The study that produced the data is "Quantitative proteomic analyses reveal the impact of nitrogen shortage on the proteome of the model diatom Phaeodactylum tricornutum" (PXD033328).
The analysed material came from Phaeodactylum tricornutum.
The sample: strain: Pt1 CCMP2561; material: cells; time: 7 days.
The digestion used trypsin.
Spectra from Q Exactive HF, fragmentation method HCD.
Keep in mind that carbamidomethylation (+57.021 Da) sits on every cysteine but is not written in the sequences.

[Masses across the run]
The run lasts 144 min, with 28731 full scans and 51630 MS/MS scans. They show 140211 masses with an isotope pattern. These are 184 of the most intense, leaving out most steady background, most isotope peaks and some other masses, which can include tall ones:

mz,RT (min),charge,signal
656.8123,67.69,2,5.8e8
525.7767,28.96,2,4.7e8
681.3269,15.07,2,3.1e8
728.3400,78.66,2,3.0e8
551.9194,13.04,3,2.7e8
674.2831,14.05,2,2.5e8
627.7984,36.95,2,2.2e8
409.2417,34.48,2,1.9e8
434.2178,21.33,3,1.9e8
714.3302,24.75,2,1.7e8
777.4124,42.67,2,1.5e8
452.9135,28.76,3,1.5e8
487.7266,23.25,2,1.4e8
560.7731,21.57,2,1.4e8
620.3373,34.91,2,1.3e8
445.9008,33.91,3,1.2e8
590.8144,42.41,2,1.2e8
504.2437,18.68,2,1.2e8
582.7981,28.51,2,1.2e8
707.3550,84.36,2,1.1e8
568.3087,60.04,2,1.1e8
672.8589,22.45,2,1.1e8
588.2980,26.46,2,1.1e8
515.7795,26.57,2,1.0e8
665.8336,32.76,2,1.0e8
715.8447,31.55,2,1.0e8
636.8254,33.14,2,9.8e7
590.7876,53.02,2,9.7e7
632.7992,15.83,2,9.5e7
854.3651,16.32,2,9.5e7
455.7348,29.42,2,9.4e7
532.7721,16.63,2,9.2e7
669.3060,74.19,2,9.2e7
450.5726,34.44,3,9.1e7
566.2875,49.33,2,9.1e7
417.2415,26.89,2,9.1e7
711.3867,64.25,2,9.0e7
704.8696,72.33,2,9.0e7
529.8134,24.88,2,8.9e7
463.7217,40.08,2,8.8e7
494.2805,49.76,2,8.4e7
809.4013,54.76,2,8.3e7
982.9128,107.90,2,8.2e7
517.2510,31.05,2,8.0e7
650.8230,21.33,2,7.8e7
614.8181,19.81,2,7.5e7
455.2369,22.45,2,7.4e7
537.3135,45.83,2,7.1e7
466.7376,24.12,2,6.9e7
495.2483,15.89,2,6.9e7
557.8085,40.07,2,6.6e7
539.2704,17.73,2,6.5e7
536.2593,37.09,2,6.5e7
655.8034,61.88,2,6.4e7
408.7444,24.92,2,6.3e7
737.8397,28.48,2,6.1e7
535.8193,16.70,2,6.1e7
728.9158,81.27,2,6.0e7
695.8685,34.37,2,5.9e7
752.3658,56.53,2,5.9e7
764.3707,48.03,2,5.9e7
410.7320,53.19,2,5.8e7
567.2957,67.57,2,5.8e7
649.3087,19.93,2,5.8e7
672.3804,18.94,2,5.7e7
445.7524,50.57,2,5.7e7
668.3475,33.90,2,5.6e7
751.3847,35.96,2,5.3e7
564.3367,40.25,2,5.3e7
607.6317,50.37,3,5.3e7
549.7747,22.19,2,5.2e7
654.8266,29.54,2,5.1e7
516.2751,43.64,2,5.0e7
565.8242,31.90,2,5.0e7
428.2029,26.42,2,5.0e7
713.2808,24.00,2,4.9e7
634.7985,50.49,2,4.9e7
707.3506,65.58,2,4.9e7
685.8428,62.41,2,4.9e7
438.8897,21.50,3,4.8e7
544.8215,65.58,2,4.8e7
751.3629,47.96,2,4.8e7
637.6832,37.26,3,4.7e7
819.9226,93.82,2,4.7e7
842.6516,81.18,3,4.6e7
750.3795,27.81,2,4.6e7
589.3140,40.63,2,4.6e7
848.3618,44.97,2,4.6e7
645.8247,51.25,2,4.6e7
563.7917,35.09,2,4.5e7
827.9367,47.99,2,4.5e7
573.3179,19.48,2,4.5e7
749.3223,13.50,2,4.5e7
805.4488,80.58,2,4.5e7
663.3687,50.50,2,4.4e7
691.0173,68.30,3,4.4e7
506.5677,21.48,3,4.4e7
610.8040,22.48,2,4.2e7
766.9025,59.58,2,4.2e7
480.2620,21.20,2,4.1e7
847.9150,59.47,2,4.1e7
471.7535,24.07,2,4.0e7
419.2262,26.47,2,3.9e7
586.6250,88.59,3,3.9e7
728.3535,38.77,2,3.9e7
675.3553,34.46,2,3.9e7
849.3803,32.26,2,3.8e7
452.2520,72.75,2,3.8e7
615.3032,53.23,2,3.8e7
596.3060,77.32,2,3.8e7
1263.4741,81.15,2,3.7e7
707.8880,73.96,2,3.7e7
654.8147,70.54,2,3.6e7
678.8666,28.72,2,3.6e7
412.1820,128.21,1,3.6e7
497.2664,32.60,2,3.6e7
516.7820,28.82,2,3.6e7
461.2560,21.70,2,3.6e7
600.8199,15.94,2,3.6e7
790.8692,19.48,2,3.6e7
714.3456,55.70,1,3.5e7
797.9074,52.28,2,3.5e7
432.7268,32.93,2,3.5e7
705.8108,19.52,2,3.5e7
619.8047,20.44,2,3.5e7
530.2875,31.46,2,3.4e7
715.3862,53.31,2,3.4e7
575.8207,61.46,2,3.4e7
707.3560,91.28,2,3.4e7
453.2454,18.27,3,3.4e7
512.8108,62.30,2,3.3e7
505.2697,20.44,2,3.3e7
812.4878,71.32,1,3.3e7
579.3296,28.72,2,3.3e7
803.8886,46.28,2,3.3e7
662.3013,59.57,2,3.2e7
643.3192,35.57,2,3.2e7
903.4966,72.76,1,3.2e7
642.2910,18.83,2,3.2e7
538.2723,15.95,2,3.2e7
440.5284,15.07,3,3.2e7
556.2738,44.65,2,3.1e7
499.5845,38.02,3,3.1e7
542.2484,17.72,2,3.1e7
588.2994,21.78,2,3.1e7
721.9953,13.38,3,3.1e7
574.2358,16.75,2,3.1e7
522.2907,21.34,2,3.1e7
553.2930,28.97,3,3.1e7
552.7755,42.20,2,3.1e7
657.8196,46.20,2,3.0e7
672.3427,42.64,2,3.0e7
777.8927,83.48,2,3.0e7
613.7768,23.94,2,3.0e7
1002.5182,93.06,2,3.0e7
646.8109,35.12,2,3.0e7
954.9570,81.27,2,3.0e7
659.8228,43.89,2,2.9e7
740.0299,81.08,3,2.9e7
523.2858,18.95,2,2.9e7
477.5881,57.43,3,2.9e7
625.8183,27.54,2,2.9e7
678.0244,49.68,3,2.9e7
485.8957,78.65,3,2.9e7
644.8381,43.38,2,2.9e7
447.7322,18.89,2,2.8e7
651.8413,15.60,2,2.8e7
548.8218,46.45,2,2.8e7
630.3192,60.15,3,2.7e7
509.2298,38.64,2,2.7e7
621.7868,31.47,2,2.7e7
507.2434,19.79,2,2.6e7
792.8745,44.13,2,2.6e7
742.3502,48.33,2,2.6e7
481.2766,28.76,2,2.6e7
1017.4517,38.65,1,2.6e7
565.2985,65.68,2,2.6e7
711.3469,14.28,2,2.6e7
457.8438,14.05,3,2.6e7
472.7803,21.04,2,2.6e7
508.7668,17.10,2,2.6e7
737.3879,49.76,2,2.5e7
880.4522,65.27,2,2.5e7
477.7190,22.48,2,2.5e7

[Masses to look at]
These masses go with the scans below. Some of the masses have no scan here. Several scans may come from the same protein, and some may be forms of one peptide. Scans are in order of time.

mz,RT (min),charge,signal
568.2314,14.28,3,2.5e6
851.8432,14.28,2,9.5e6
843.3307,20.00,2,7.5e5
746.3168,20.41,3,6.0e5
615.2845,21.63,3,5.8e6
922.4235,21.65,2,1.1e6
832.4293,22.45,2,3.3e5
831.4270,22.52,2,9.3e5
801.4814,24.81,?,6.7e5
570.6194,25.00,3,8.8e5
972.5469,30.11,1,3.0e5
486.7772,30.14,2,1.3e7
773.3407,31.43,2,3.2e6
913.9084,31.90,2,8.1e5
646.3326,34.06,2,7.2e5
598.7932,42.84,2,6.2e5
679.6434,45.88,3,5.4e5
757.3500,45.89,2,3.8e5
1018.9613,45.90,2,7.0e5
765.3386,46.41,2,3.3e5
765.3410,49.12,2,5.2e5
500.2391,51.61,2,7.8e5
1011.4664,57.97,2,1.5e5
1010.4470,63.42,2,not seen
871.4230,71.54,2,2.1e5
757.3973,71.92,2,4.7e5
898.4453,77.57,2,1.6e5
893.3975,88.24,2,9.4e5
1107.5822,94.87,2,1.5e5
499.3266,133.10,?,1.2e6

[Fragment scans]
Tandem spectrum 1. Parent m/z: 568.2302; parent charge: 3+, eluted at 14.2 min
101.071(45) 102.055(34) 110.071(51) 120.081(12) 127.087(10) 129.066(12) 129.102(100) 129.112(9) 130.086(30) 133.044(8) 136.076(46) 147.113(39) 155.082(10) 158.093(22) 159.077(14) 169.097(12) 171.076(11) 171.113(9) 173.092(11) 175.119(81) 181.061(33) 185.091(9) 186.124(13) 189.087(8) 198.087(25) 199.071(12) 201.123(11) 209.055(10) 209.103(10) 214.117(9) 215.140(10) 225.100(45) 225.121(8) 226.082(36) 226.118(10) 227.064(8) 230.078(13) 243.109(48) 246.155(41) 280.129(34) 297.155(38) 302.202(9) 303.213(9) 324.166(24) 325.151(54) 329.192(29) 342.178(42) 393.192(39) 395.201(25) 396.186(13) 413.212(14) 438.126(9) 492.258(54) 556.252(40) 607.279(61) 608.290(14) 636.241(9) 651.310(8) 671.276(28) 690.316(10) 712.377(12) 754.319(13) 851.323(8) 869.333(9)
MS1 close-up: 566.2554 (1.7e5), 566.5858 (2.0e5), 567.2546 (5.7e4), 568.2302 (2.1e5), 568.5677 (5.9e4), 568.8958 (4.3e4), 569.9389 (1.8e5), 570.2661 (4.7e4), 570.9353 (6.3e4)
Peptide: QNVAQNDDM[Oxidation]DYM[Oxidation]AR
Posterior probability: 0.99
Source protein: Transketolase (PTTT1_LOCUS46362, A0A8J9SVE5)
Peaks accounted for: y1 +R 175.12 | y2 +A 246.16 | y3 +M[Oxidation] 393.19 | y4 +Y 556.25 | y5 +D 671.28 | b2 +QN 243.11 | b3 +V 342.18 | b4 +A 413.21 | y1-NH3 158.09 | y3-CH4SO 329.19 | y4-CH4SO 492.26 | y5-CH4SO 607.28 | y6-CH4SO 754.32 | b2-H2O 225.10 | b2-NH3 226.08 | b3-H2O 324.17 | b3-NH3 325.15 | b4-H2O 395.20 | b4-NH3 396.19 | a1 101.07 | int. VA 171.11 | int. NV-CO 186.12 | int. NV 214.12 | int. ND 230.08 | imm R 129.11 | imm Y 136.08

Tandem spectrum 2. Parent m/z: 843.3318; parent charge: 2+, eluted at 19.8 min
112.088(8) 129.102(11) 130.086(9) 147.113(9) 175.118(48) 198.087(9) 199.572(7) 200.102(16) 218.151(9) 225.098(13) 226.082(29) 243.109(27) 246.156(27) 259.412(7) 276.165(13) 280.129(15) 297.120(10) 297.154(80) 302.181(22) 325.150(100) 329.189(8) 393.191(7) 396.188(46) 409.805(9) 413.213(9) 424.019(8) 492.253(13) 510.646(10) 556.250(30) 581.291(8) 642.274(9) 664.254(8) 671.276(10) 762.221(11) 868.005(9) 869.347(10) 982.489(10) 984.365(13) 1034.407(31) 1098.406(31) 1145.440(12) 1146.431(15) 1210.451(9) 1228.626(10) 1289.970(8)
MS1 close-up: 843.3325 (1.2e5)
Relative to scan 1, this peptide measures about 17.02 Da lighter. The peaks in common include that scan's y1, y2, y3, y4 and y5. Moved by the same mass: scan 1's b2 to 226.08, b3 to 325.15, b4 to 396.19.
Peptide: [Gln->pyro-Glu]-QNVAQNDDM[Oxidation]DYM[Oxidation]AR
Posterior probability: 0.99
Source protein: Transketolase (PTTT1_LOCUS46362, A0A8J9SVE5)
Peaks accounted for: y1 +R 175.12 | y2 +A 246.16 | y3 +M[Oxidation] 393.19 | y4 +Y 556.25 | y5 +D 671.28 | b2 +[Gln->pyro-Glu]-QN 226.08 | b3 +V 325.15 | b4 +A 396.19 | y4-CH4SO 492.25 | y7-CH4SO 869.35 | y8-CH4SO 984.37 | y9-CH4SO 1098.41 | a2 198.09 | a3 297.15 | int. AQ 200.10 | int. QN 243.11 | int. NVAQ 413.21 | imm R-NH3 112.09

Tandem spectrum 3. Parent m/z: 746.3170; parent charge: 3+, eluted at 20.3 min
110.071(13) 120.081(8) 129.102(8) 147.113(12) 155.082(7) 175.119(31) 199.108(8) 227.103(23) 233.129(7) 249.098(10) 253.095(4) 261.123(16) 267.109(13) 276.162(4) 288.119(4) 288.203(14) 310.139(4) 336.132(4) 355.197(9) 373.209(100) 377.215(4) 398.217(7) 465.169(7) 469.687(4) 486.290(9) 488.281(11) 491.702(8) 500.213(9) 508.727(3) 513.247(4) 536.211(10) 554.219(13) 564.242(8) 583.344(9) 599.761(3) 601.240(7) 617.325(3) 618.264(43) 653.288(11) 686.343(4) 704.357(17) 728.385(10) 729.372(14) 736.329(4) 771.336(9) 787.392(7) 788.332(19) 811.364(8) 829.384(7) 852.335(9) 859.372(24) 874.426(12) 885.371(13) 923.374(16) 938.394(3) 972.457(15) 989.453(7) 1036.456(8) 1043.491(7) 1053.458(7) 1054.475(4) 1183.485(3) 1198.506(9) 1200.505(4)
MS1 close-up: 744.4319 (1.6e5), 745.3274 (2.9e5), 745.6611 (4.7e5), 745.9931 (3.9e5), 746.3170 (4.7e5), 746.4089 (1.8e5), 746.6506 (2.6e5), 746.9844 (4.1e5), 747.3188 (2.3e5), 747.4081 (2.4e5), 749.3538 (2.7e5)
Peptide: EHSEAVTGPEM[Oxidation]DSM[Oxidation]SEAELR
Posterior probability: 0.99
Source protein: Cation-transporting P-type ATPase N-terminal domain-containing protein (PHATRDRAFT_23629, B7GCD8)
Peaks accounted for: y1 +R 175.12 | y2 +L 288.20 | y4 +AE 488.28 | y5 +E 617.33 | y6 +S 704.36 | y9 +DSM[Oxidation] 1053.46 | b2 +EH 267.11 | b5 +SEA 554.22 | b6 +V 653.29 | b8 +TG 811.36 | y6-H2O 686.34 | y7-CH4SO 787.39 | y8-CH4SO 874.43 | y9-CH4SO 989.45 | b2-H2O 249.10 | b3-H2O 336.13 | b4-H2O 465.17 | b5-H2O 536.21 | b7-H2O 736.33 | int. SEA 288.12 | int. VTGP 355.20 | imm H 110.07

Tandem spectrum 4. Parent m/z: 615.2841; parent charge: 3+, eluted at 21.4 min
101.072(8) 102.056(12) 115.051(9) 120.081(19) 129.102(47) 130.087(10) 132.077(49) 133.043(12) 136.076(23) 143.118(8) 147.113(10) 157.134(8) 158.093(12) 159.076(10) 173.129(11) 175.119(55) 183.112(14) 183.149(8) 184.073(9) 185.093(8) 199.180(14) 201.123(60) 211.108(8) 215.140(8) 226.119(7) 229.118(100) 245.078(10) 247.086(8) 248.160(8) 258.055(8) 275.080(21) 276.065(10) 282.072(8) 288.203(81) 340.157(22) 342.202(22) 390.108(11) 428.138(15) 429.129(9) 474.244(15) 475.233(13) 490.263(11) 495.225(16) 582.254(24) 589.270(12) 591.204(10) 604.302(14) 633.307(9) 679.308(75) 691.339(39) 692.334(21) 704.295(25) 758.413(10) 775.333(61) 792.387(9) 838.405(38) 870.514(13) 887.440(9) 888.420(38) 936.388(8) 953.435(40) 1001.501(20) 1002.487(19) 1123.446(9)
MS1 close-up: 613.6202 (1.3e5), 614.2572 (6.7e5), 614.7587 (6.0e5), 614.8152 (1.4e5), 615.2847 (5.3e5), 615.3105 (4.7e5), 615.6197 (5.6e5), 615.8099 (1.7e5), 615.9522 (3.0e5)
Peptide: QSDDYKESVLPSSCTK
Posterior probability: 0.90
Source protein: Transketolase (PTTT1_LOCUS46362, A0A8J9SVE5)
Peaks accounted for: y1 +K 147.11 | y2 +T 248.16 | y4 +SC 495.23 | y5 +S 582.25 | y6 +P 679.31 | y6 2+ 340.16 | y7 +L 792.39 | y1-H2O 129.10 | y1-NH3 130.09 | y12-NH3 2+ 691.34 | b4-H2O 428.14 | b4-NH3 429.13 | b5-H2O 591.20 | a1 101.07 | imm E 102.06 | imm C(cam) 133.04 | imm Y 136.08
Probable second peptide in the scan: NCDFSNSDLR, 2+, precursor 614.26. Ions: y1 175.12 | b2 275.08 | y2 288.20 | b3 390.11 | y4 490.26 | y5 604.30 | y7 838.41 | y8 953.44

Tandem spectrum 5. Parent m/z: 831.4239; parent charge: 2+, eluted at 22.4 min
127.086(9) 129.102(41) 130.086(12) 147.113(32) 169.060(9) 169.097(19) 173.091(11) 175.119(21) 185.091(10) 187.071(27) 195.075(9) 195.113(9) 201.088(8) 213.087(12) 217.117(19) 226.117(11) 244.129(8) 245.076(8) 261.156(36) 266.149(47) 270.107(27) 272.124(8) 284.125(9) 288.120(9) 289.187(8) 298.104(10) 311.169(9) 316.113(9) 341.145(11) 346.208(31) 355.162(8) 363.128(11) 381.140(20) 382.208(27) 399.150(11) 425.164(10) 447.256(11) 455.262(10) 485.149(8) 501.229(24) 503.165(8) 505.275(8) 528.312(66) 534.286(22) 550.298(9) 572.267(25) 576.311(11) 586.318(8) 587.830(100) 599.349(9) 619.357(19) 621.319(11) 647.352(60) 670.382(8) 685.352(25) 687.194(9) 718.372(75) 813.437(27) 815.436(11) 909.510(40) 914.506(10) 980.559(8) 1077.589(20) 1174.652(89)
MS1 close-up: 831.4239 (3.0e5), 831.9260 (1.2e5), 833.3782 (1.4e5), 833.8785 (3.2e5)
Peptide: GAPDRMVKLCSTQAK
Posterior probability: 0.70
Source protein: Cation-transporting P-type ATPase N-terminal domain-containing protein (PHATRDRAFT_23629, B7GCD8), if the peptide is right
Peaks accounted for: y1 +K 147.11 | y3 +QA 346.21 | y4 +T 447.26 | y5 +S 534.29 | b3 +GAP 226.12 | b4 +D 341.15 | y1-H2O 129.10 | y1-NH3 130.09

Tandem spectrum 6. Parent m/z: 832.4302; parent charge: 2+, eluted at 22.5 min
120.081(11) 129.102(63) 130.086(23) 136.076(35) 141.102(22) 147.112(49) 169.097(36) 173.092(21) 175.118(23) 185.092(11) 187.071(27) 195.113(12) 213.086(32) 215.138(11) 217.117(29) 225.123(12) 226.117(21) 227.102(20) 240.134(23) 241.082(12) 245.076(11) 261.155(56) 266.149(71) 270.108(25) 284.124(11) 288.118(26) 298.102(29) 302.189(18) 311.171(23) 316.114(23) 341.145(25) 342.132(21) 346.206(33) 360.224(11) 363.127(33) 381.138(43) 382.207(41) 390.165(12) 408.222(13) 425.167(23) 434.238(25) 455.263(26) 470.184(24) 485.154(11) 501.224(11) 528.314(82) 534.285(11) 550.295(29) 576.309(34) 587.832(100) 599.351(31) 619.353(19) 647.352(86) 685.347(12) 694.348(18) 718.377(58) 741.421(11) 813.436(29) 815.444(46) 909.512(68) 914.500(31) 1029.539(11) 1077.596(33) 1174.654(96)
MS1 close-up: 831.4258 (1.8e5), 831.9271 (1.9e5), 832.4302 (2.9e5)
Peptide: GAPDRMVKLCSTQAK via the M+2 peak
Posterior probability: 0.40
Source protein: Cation-transporting P-type ATPase N-terminal domain-containing protein (PHATRDRAFT_23629, B7GCD8), if the peptide is right
Peaks accounted for: y1 +K 147.11 | y3 +QA 346.21 | y5 +ST 534.29 | b3 +GAP 226.12 | b4 +D 341.15 | y1-H2O 129.10 | y1-NH3 130.09

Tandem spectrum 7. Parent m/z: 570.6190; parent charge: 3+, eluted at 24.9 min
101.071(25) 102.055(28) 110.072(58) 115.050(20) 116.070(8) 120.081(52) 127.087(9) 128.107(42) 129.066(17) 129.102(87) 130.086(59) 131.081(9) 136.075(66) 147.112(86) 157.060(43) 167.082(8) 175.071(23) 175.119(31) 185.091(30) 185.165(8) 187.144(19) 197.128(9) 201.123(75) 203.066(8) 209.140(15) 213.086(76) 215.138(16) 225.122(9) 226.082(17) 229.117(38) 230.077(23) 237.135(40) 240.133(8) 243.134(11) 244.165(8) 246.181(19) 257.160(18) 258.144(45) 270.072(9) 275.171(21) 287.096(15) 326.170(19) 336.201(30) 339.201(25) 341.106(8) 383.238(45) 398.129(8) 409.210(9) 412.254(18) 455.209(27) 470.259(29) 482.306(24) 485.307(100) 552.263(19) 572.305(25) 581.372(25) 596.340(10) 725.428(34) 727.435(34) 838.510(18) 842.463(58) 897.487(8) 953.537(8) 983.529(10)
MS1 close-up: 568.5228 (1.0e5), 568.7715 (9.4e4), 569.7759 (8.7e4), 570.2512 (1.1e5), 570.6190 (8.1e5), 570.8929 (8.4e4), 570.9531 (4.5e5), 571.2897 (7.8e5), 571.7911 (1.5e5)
Peptide: VENDGAGNDGSLVVHVK
Posterior probability: 0.99
Source protein: Cation-transporting P-type ATPase N-terminal domain-containing protein (PHATRDRAFT_23629, B7GCD8)
Peaks accounted for: y1 +K 147.11 | y2 +V 246.18 | y3 +H 383.24 | y4 +V 482.31 | y5 +V 581.37 | y8 +GSL 838.51 | y9 +D 953.54 | b2 +VE 229.12 | y1-H2O 129.10 | y1-NH3 130.09 | a2 201.12 | int. GSL-H2O 240.13 | int. GSL 258.14 | int. NDG 287.10 | int. VVH 336.20 | imm E 102.06 | imm H 110.07

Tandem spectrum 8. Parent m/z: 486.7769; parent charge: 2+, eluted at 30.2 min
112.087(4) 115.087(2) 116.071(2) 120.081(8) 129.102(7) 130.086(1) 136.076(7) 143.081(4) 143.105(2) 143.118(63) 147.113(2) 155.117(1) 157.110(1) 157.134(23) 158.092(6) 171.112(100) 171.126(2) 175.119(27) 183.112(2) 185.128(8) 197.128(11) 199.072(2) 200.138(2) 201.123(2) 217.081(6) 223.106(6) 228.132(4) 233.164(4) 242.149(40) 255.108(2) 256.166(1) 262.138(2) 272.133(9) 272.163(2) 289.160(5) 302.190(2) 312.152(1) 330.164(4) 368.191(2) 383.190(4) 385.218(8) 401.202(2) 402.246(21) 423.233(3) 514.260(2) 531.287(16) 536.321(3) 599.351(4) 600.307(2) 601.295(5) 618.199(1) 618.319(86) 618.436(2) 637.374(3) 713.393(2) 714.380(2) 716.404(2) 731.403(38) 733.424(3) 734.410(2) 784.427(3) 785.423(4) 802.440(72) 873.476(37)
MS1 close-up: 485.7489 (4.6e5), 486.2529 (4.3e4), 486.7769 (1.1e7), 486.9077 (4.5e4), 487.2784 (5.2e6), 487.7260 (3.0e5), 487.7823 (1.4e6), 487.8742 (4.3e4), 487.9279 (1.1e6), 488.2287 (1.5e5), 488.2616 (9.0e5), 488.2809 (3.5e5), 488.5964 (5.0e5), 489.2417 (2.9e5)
Peptide: VAALSELNR
Posterior probability: 0.99
Source protein: Transketolase (PTTT1_LOCUS46362, A0A8J9SVE5)
Peaks accounted for: y1 +R 175.12 | y2 +N 289.16 | y3 +L 402.25 | y4 +E 531.29 | y5 +S 618.32 | y6 +L 731.40 | y7 +A 802.44 | y8 +A 873.48 | b2 +VA 171.11 | b3 +A 242.15 | y1-H2O 157.11 | y1-NH3 158.09 | y2-NH3 272.13 | y3-NH3 385.22 | y4-NH3 514.26 | y5-H2O 600.31 | y5-NH3 601.30 | y6-H2O 713.39 | y6-NH3 714.38 | y7-H2O 784.43 | a2 143.12 | int. AA-CO 115.09 | int. AA 143.08 | int. AL-CO 157.13 | int. LS-H2O 183.11 | int. AL 185.13 | int. SE-H2O 199.07 | int. LN-CO 200.14 | int. LS 201.12 | int. SE 217.08 | int. LN 228.13 | int. AAL 256.17 | int. LSE 330.16 | int. ALSE 401.20 | imm R-NH3 112.09

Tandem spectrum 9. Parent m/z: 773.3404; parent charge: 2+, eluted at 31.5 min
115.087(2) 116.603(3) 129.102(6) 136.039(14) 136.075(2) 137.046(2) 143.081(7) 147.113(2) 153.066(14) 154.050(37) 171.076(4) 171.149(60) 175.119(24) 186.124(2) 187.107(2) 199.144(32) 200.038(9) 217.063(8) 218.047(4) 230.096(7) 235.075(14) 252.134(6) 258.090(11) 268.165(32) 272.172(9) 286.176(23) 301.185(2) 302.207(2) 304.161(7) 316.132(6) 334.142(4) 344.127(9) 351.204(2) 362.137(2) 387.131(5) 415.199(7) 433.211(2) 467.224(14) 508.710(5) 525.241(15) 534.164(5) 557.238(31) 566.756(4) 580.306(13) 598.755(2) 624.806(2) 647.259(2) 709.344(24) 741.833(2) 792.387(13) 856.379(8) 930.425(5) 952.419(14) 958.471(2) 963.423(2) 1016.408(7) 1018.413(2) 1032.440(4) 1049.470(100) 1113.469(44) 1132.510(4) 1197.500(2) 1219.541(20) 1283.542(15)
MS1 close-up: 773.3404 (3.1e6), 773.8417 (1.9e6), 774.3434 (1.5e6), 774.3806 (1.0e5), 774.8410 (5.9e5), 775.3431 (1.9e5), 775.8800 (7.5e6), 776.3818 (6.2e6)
Peptide: VVSM[Oxidation]PCM[Oxidation]ELYER
Posterior probability: 0.99
Source protein: Transketolase (PTTT1_LOCUS46362, A0A8J9SVE5)
Peaks accounted for: y1 +R 175.12 | y2 +E 304.16 | y3 +Y 467.22 | y4 +L 580.31 | y5 +E 709.34 | y6 +M[Oxidation] 856.38 | y7 +C 1016.41 | y7 2+ 508.71 | y8 +P 1113.47 | y8 2+ 557.24 | b2 +VV 199.14 | b3 +S 286.18 | b4 +M[Oxidation] 433.21 | y6-CH4SO 792.39 | y7-CH4SO 952.42 | y8-CH4SO 1049.47 | y8-CH4SO 2+ 525.24 | y10-CH4SO 1283.54 | b3-H2O 268.17 | b4-H2O 415.20 | a2 171.15 | int. VS 187.11 | int. SM[Oxidation]-H2O 217.06 | int. PC-CO 230.10 | int. SM[Oxidation] 235.08 | int. PC 258.09 | int. VSM[Oxidation]-H2O 316.13 | int. VSM[Oxidation] 334.14 | int. PCM[Oxidation]E 534.16 | imm Y 136.08

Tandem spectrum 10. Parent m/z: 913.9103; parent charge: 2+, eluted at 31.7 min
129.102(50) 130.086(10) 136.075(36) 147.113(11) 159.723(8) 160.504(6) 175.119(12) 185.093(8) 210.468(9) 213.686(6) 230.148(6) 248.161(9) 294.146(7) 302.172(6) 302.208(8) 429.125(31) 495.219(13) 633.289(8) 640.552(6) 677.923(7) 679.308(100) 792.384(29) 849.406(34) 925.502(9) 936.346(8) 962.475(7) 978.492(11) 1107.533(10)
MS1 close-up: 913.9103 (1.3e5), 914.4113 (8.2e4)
Relative to scan 4, the neutral mass is about 17.02 Da lighter. Recurring here: that scan's y1, y2, y4, y6 and y7.
Peptide: [Gln->pyro-Glu]-QSDDYKESVLPSSCTK
Posterior probability: 0.99
Source protein: Transketolase (PTTT1_LOCUS46362, A0A8J9SVE5)
Peaks accounted for: y1 +K 147.11 | y2 +T 248.16 | y4 +SC 495.22 | y6 +PS 679.31 | y7 +L 792.38 | y9 +SV 978.49 | y10 +E 1107.53 | b4 429.13 | b8 936.35 | y1-H2O 129.10 | y1-NH3 130.09 | y2-H2O 230.15 | int. PS 185.09 | imm Y 136.08

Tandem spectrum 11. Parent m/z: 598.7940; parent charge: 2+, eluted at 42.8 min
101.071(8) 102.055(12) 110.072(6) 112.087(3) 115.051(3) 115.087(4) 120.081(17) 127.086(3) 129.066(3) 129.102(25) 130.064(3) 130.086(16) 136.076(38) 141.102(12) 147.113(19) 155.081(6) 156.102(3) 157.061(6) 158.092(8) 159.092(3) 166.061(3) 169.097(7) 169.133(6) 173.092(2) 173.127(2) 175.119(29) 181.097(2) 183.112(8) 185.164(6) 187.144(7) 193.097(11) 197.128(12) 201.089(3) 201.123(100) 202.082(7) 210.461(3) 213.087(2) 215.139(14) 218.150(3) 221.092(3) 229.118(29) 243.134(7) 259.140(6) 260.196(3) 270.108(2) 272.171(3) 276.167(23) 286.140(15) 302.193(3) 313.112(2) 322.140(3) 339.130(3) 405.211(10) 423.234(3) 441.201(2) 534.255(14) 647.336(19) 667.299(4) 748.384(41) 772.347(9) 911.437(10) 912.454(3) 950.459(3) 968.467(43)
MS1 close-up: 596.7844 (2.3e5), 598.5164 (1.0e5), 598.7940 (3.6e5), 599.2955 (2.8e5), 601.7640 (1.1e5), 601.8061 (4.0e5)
Peptide: DLGYTLEETR
Posterior probability: 0.99
Source protein: Cation-transporting P-type ATPase N-terminal domain-containing protein (PHATRDRAFT_23629, B7GCD8)
Peaks accounted for: y1 +R 175.12 | y2 +T 276.17 | y3 +E 405.21 | y4 +E 534.26 | y5 +L 647.34 | y6 +T 748.38 | y8 +GY 968.47 | b2 +DL 229.12 | b3 +G 286.14 | y1-NH3 158.09 | y2-NH3 259.14 | y8-H2O 950.46 | a2 201.12 | int. TL-CO 187.14 | int. GY-CO 193.10 | int. TL-H2O 197.13 | int. TL 215.14 | int. GY 221.09 | int. LE 243.13 | int. GYT 322.14 | imm E 102.06 | imm R-NH3 112.09 | imm Y 136.08

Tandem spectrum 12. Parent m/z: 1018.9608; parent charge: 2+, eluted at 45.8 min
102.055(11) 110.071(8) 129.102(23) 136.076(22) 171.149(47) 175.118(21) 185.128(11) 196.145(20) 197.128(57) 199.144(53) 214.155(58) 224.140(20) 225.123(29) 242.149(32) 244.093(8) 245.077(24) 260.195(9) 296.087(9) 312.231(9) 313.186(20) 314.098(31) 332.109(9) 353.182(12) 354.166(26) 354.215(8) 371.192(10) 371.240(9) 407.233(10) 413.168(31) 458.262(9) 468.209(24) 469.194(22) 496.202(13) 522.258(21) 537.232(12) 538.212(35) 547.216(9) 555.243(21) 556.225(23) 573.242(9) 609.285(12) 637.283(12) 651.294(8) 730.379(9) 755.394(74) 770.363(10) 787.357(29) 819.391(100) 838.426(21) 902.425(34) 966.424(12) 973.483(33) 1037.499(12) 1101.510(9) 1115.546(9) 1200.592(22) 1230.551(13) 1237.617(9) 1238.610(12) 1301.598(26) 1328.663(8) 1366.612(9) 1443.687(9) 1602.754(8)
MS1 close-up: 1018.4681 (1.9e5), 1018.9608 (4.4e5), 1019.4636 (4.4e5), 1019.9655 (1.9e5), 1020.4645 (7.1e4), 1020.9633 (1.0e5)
Peptide: QLEDSVADNVM[Oxidation]PAEDM[Oxidation]IK
Posterior probability: 0.99
Source protein: Transketolase (PTTT1_LOCUS46362, A0A8J9SVE5)
Peaks accounted for: y2 +IK 260.20 | y3 +M[Oxidation] 407.23 | y4 +D 522.26 | y5 +E 651.29 | y7 +PA 819.39 | y8 +M[Oxidation] 966.42 | b2 +QL 242.15 | b3 +E 371.19 | b5 +DS 573.24 | y1-H2O 129.10 | y4-CH4SO 458.26 | y7-CH4SO 755.39 | y8-CH4SO 902.43 | y12-CH4SO 1301.60 | b2-H2O 224.14 | b2-NH3 225.12 | b3-H2O 353.18 | b3-NH3 354.17 | b4-H2O 468.21 | b4-NH3 469.19 | b5-H2O 555.24 | b5-NH3 556.23 | a2 214.16 | int. EDS-H2O 314.10 | int. EDS 332.11 | int. PAED 413.17 | imm E 102.06

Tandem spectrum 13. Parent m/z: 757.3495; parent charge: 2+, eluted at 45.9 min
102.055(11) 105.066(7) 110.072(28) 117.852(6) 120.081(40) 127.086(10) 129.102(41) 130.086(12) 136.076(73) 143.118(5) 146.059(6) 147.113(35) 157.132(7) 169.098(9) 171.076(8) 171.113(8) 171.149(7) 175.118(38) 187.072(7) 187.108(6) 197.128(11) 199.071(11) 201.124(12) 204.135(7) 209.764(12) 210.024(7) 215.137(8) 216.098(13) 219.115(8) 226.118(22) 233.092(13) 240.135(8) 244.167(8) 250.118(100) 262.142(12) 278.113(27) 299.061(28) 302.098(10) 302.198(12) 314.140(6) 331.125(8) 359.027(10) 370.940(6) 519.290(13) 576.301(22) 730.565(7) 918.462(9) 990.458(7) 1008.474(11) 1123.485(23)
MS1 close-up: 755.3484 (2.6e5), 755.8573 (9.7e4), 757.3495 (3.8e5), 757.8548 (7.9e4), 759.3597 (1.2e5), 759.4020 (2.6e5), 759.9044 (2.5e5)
Peptide: NYIDGGGNFGSGLDK
Posterior probability: 0.90
Source protein: Transketolase (PTTT1_LOCUS46362, A0A8J9SVE5)
Peaks accounted for: y1 +K 147.11 | y2 +D 262.14 | y6 576.30 | y11 1008.47 | y12 +D 1123.49 | b2 +NY 278.11 | y1-H2O 129.10 | y1-NH3 130.09 | y11-H2O 990.46 | a2 250.12 | int. GL-CO 143.12 | int. GL 171.11 | imm F 120.08 | imm Y 136.08

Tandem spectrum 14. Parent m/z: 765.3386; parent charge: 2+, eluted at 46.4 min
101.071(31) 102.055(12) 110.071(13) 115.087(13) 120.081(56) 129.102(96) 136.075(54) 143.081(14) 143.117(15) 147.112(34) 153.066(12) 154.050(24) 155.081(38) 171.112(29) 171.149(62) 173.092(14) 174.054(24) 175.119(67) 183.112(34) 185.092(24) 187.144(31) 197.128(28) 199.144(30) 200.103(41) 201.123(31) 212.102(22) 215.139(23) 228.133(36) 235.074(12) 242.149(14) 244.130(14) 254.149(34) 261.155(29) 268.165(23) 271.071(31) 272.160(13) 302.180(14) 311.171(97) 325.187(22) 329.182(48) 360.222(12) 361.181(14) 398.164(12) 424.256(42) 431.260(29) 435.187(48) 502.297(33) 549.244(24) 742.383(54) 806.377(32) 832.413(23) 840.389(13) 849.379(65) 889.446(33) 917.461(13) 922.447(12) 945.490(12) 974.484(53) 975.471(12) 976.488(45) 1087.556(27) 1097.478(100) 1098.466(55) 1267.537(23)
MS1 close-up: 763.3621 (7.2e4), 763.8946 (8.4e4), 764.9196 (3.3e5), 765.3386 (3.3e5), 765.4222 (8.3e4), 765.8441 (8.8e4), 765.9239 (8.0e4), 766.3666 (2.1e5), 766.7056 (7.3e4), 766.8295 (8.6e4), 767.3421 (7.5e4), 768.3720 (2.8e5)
Compared with scan 9, this peptide measures about 16.00 Da lighter. The peaks in common include scan 9's b2 and y1. Shifted by that mass, divided by the ion's charge: that scan's y6 to 840.39, y8 to 1097.48, y8 2+ to 549.24.
Peptide: VVSM[Oxidation]PCMELYER
Posterior probability: 0.90
Source protein: Transketolase (PTTT1_LOCUS46362, A0A8J9SVE5)
Peaks accounted for: y1 +R 175.12 | y6 840.39 | y8 +PC 1097.48 | y8 2+ 549.24 | b2 +VV 199.14 | b3-H2O 268.17 | a2 171.15 | imm E 102.06 | imm Y 136.08
Probable second peptide in the scan: GAVTIIGGGDSVAAVNK, 2+, precursor 764.92. Ions: y1 147.11 | b3 228.13 | y2 261.16 | b4 329.18 | y3 360.22 | y4 431.26 | y5 502.30

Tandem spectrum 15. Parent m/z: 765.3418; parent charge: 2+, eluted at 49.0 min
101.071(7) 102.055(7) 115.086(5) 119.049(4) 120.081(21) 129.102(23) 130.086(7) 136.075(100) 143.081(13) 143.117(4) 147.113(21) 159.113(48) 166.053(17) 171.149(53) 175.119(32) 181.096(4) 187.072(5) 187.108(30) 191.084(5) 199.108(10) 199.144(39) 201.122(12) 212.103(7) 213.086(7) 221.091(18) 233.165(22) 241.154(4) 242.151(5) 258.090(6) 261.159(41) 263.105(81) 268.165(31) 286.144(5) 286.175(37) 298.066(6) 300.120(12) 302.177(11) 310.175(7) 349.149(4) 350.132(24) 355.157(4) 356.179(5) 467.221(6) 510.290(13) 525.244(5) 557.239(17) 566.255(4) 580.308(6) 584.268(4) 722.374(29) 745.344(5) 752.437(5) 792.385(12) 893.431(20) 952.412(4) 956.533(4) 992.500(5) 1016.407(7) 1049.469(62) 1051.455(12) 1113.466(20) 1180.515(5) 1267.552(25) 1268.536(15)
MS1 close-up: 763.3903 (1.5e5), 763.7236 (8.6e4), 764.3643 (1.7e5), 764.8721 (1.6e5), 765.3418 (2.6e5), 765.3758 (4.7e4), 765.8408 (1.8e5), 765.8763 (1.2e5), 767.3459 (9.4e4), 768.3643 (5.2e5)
Against scan 9, the neutral mass is about 16.00 Da lighter. The peaks in common include scan 9's b2, b3, y1, y3, y4, y7, y8 and y8 2+.
Peptide: VVSMPCM[Oxidation]ELYER
Posterior probability: 0.99
Source protein: Transketolase (PTTT1_LOCUS46362, A0A8J9SVE5)
Peaks accounted for: y1 +R 175.12 | y3 +YE 467.22 | y4 +L 580.31 | y7 +CM[Oxidation]E 1016.41 | y8 +P 1113.47 | y8 2+ 557.24 | b2 +VV 199.14 | b3 +S 286.18 | y6-CH4SO 792.39 | y7-CH4SO 952.41 | y8-CH4SO 1049.47 | y9-CH4SO 1180.52 | b3-H2O 268.17 | a2 171.15 | imm E 102.06 | imm Y 136.08

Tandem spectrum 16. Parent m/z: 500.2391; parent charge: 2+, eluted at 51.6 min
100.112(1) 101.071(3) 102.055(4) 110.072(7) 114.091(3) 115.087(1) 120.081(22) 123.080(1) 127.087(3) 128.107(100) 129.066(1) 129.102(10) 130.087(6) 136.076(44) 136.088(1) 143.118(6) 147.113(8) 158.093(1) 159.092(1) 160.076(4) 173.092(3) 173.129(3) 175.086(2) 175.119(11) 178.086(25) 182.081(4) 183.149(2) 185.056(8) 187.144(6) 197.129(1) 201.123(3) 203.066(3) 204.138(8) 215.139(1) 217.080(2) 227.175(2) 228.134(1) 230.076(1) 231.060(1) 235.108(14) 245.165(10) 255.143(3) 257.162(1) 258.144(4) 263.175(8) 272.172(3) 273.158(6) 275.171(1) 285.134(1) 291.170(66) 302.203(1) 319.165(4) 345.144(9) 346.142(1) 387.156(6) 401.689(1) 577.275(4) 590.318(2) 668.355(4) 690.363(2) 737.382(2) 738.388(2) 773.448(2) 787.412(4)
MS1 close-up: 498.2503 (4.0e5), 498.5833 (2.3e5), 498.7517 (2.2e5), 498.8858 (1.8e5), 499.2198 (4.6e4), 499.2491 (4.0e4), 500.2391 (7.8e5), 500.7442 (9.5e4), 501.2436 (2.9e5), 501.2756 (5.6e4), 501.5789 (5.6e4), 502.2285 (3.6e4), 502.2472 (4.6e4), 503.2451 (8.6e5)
Peptide: DFFSEVQK
Posterior probability: 0.90
Source protein: Transketolase (PTTT1_LOCUS46362, A0A8J9SVE5)
Peaks accounted for: y1 +K 147.11 | y2 +Q 275.17 | y5 +SEV 590.32 | y6 +F 737.38 | y1-H2O 129.10 | y1-NH3 130.09 | y2-H2O 257.16 | y2-NH3 258.14 | a2 235.11 | imm Q 101.07 | imm E 102.06 | imm F 120.08

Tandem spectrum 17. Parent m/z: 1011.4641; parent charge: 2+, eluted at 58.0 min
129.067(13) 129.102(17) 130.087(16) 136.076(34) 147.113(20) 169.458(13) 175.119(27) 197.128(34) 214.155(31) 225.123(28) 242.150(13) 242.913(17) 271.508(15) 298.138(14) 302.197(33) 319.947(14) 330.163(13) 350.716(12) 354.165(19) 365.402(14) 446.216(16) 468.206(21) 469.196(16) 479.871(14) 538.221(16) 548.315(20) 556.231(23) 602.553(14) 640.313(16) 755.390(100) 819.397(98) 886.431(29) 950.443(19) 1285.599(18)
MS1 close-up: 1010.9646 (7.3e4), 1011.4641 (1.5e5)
Peptide: QLEDSVADNVMPAEDM[Oxidation]IK via the M+1 peak
Posterior probability: 0.60
Source protein: Transketolase (PTTT1_LOCUS46362, A0A8J9SVE5), if the peptide is right
Peaks accounted for: y1 +K 147.11 | y7 819.40 | y8 +M 950.44 | b2 +QL 242.15 | y1-H2O 129.10 | y1-NH3 130.09 | y7-CH4SO 755.39 | y8-CH4SO 886.43 | b2-NH3 225.12 | b3-NH3 354.17 | b4-H2O 468.21 | b4-NH3 469.20 | b5-NH3 556.23 | a2 214.16 | int. PAE 298.14

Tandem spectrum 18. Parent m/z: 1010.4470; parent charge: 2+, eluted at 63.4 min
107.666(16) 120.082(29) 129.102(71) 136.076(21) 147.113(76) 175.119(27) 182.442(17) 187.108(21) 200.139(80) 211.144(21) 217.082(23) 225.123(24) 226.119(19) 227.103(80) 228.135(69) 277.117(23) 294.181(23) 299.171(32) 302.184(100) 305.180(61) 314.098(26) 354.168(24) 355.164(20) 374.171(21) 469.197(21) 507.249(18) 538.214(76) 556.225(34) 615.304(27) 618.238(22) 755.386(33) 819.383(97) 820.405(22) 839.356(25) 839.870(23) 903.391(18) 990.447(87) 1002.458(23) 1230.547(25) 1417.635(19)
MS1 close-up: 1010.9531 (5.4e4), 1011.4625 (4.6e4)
Against scan 12, the neutral mass is about 17.03 Da lighter. Recurring here: scan 12's y7. Moved by the same mass: that scan's b2 to 225.12, b3 to 354.17, b5 to 556.23.
Peptide: [Gln->pyro-Glu]-QLEDSVADNVM[Oxidation]PAEDM[Oxidation]IK
Posterior probability: 0.90
Source protein: Transketolase (PTTT1_LOCUS46362, A0A8J9SVE5)
Peaks accounted for: y1 +K 147.11 | y7 819.38 | b2 +[Gln->pyro-Glu]-QL 225.12 | b3 +E 354.17 | b4 +D 469.20 | b5 +S 556.23 | y1-H2O 129.10 | b5-H2O 538.21

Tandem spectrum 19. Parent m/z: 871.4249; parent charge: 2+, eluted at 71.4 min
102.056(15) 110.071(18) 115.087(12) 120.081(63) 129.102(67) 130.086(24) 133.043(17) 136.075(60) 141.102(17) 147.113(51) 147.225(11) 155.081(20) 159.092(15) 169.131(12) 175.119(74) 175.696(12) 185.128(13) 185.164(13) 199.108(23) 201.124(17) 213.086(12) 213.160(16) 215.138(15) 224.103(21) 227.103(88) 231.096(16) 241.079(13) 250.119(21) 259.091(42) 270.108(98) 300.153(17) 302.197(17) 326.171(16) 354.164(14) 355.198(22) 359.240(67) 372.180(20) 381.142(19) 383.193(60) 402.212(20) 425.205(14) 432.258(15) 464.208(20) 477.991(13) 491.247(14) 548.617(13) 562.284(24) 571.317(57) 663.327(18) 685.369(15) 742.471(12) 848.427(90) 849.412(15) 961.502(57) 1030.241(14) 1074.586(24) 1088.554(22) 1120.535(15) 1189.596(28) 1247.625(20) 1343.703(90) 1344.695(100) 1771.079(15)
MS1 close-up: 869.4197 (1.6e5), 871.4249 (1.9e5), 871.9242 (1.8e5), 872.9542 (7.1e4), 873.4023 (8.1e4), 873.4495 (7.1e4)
Peptide: DGPEPGDLIYNPDLAR
Posterior probability: 0.99
Source protein: Gamma-glutamyltransferase (PTTT1_LOCUS51490, A0A8J9T6T2)
Peaks accounted for: y1 +R 175.12 | y3 +LA 359.24 | y5 +PD 571.32 | y6 +N 685.37 | y7 +Y 848.43 | y8 +I 961.50 | y9 +L 1074.59 | y12 +PGD 1343.70 | b3 +DGP 270.11 | b4-H2O 381.14 | int. DLA 300.15 | int. PDL 326.17 | int. PGDL 383.19 | imm E 102.06 | imm Y 136.08 | y12 M+1 1344.70

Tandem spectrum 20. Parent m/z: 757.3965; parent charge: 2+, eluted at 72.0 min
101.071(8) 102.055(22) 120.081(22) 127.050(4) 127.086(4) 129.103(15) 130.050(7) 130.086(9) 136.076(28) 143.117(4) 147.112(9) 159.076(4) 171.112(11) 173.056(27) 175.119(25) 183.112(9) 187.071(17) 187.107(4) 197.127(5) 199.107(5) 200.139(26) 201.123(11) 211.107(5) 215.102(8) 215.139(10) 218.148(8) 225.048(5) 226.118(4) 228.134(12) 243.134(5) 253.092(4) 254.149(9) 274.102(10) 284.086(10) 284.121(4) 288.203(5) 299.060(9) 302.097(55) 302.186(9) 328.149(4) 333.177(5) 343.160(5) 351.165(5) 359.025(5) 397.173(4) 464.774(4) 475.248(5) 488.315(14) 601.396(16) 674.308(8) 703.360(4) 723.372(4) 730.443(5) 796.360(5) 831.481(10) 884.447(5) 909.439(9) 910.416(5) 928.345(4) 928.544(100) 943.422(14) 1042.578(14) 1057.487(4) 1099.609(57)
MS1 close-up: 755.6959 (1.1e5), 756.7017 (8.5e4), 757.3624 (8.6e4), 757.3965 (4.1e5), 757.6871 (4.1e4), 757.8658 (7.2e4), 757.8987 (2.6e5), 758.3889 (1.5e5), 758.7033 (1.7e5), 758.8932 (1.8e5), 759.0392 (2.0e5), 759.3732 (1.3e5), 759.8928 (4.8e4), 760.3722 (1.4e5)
Peptide: DGEIGNPTEISILR
Posterior probability: 0.99
Source protein: Cation-transporting P-type ATPase N-terminal domain-containing protein (PHATRDRAFT_23629, B7GCD8)
Peaks accounted for: y1 +R 175.12 | y2 +L 288.20 | y4 +SI 488.32 | y5 +I 601.40 | y6 +E 730.44 | y7 +T 831.48 | y8 +P 928.54 | y8 2+ 464.77 | y9 +N 1042.58 | y10 +G 1099.61 | b2 +DG 173.06 | b3 +E 302.10 | b3-H2O 284.09 | b4-H2O 397.17 | a3 274.10 | int. IG-CO 143.12 | int. GE-CO 159.08 | int. IG 171.11 | int. IS-H2O 183.11 | int. GE 187.07 | int. PT 199.11 | int. IS 201.12 | int. EI-CO 215.14 | int. EI 243.13 | int. PTE 328.15 | imm E 102.06

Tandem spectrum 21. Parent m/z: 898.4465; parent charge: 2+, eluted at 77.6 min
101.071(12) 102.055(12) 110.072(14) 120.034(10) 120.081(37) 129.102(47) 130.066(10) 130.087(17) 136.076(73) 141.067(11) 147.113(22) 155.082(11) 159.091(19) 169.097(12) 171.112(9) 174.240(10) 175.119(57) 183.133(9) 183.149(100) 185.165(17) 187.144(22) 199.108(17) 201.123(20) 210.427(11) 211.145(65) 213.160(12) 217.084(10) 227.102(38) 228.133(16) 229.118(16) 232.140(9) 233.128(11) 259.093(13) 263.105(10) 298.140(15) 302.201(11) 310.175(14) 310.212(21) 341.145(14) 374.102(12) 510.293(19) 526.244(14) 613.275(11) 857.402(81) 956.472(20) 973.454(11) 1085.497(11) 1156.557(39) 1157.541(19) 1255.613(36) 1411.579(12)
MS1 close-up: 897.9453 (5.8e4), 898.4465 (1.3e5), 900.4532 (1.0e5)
Peptide: EEAPIVAEVPFSSEYK via the M+1 peak
Posterior probability: 0.99
Source protein: Cation-transporting P-type ATPase N-terminal domain-containing protein (PHATRDRAFT_23629, B7GCD8)
Peaks accounted for: y1 +K 147.11 | y2 +Y 310.18 | y4 +SE 526.24 | y5 +S 613.28 | y7 +PF 857.40 | y8 +V 956.47 | y9 +E 1085.50 | y10 +A 1156.56 | y11 +V 1255.61 | b2 +EE 259.09 | y1-H2O 129.10 | y1-NH3 130.09 | a1 102.06 | int. EAP 298.14 | int. PIV 310.21 | int. PIVAE 510.29 | imm F 120.08 | imm Y 136.08

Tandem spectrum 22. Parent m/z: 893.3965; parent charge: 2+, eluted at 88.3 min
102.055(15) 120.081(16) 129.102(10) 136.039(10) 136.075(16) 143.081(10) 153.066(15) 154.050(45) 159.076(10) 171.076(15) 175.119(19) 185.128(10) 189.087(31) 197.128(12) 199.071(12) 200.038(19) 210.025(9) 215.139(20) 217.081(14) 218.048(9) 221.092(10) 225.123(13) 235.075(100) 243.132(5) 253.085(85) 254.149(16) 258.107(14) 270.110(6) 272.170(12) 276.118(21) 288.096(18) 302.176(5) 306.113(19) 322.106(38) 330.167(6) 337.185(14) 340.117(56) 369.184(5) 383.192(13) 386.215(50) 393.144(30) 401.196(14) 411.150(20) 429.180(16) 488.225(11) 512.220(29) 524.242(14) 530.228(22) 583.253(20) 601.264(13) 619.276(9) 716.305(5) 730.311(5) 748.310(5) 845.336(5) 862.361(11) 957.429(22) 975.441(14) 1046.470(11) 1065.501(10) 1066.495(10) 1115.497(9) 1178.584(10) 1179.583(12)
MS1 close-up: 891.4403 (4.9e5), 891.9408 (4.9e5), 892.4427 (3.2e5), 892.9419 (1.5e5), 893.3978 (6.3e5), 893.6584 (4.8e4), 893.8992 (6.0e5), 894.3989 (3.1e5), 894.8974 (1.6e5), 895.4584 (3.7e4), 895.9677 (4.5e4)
Peptide: ELGM[Oxidation]TAENLASEIASM[Oxidation]S
Posterior probability: 0.99
Source protein: Transketolase (PTTT1_LOCUS46362, A0A8J9SVE5)
Peaks accounted for: y2 +M[Oxidation]S 253.09 | y3 +S 340.12 | y4 +A 411.15 | y5 +I 524.24 | b2 +EL 243.13 | b6 619.28 | b7 +E 748.31 | b8 +N 862.36 | b9 +L 975.44 | b10 +A 1046.47 | y2-CH4SO 189.09 | y2-H2O 235.08 | y3-CH4SO 276.12 | y3-H2O 322.11 | y4-H2O 393.14 | b2-H2O 225.12 | b4-CH4SO 383.19 | b4-H2O 429.18 | b5-H2O 530.23 | b6-H2O 601.26 | b7-H2O 730.31 | b8-NH3 845.34 | b9-H2O 957.43 | b11-H2O 1115.50 | a1 102.06 | a2 215.14 | int. AS 159.08 | int. LA 185.13 | int. SE-H2O 199.07 | int. SE 217.08 | int. GM[Oxidation]T 306.11 | int. SEI 330.17

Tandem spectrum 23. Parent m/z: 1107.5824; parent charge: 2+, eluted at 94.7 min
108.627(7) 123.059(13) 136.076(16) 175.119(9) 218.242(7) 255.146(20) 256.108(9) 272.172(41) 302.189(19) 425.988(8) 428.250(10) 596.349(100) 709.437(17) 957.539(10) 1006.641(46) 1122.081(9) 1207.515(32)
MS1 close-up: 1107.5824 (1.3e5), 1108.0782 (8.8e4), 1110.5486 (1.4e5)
Peptide: no confident match

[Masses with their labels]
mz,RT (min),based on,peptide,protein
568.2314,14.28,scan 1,QNVAQNDDM[Oxidation]DYM[Oxidation]AR,Transketolase (A0A8J9SVE5)
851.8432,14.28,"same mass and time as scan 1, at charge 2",QNVAQNDDM[Oxidation]DYM[Oxidation]AR,Transketolase (A0A8J9SVE5)
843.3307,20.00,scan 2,[Gln->pyro-Glu]-QNVAQNDDM[Oxidation]DYM[Oxidation]AR,Transketolase (A0A8J9SVE5)
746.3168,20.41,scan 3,EHSEAVTGPEM[Oxidation]DSM[Oxidation]SEAELR,Cation-transporting P-type ATPase N-terminal domain-containing protein (B7GCD8)
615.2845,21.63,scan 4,QSDDYKESVLPSSCTK,Transketolase (A0A8J9SVE5)
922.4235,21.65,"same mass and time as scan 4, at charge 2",QSDDYKESVLPSSCTK,Transketolase (A0A8J9SVE5)
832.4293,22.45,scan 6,GAPDRMVKLCSTQAK via the M+2 peak (only a guess),"Cation-transporting P-type ATPase N-terminal domain-containing protein (B7GCD8), if the peptide is right"
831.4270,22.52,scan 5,GAPDRMVKLCSTQAK (uncertain),"Cation-transporting P-type ATPase N-terminal domain-containing protein (B7GCD8), if the peptide is right"
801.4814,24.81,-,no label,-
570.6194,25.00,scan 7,VENDGAGNDGSLVVHVK,Cation-transporting P-type ATPase N-terminal domain-containing protein (B7GCD8)
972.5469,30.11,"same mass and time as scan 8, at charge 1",VAALSELNR,Transketolase (A0A8J9SVE5)
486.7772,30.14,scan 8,VAALSELNR,Transketolase (A0A8J9SVE5)
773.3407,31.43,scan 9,VVSM[Oxidation]PCM[Oxidation]ELYER,Transketolase (A0A8J9SVE5)
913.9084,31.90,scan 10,[Gln->pyro-Glu]-QSDDYKESVLPSSCTK,Transketolase (A0A8J9SVE5)
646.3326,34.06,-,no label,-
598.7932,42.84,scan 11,DLGYTLEETR,Cation-transporting P-type ATPase N-terminal domain-containing protein (B7GCD8)
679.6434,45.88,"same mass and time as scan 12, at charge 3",QLEDSVADNVM[Oxidation]PAEDM[Oxidation]IK,Transketolase (A0A8J9SVE5)
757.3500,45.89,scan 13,NYIDGGGNFGSGLDK,Transketolase (A0A8J9SVE5)
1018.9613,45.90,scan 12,QLEDSVADNVM[Oxidation]PAEDM[Oxidation]IK,Transketolase (A0A8J9SVE5)
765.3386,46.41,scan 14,VVSM[Oxidation]PCMELYER,Transketolase (A0A8J9SVE5)
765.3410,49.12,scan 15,VVSMPCM[Oxidation]ELYER,Transketolase (A0A8J9SVE5)
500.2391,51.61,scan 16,DFFSEVQK,Transketolase (A0A8J9SVE5)
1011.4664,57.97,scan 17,QLEDSVADNVMPAEDM[Oxidation]IK via the M+1 peak (uncertain),"Transketolase (A0A8J9SVE5), if the peptide is right"
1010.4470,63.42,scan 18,[Gln->pyro-Glu]-QLEDSVADNVM[Oxidation]PAEDM[Oxidation]IK,Transketolase (A0A8J9SVE5)
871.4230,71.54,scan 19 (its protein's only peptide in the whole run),DGPEPGDLIYNPDLAR,Gamma-glutamyltransferase (A0A8J9T6T2) (rests on one peptide)
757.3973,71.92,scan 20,DGEIGNPTEISILR,Cation-transporting P-type ATPase N-terminal domain-containing protein (B7GCD8)
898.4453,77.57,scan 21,EEAPIVAEVPFSSEYK via the M+1 peak,Cation-transporting P-type ATPase N-terminal domain-containing protein (B7GCD8)
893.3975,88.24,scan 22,ELGM[Oxidation]TAENLASEIASM[Oxidation]S,Transketolase (A0A8J9SVE5)
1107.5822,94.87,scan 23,no label,-
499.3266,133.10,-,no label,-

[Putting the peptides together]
- Scans 1, 2, 4, 8, 9, 10, 12, 13, 14, 15, 16, 18 and 22: 8 peptides of Transketolase (PTTT1_LOCUS46362, A0A8J9SVE5). These scans cover residues 311-318, 344-361, 404-418, 467-475, 542-555, 599-626 and 663-679 of its 679 residues. Scan 17 may belong here too.
- Scans 3, 7, 11, 20 and 21: 5 peptides of Cation-transporting P-type ATPase N-terminal domain-containing protein (PHATRDRAFT_23629, B7GCD8). These scans cover residues 442-455, 469-484, 494-510, 624-643 and 835-844 of its 982 residues. Scans 5 and 6 may belong here too.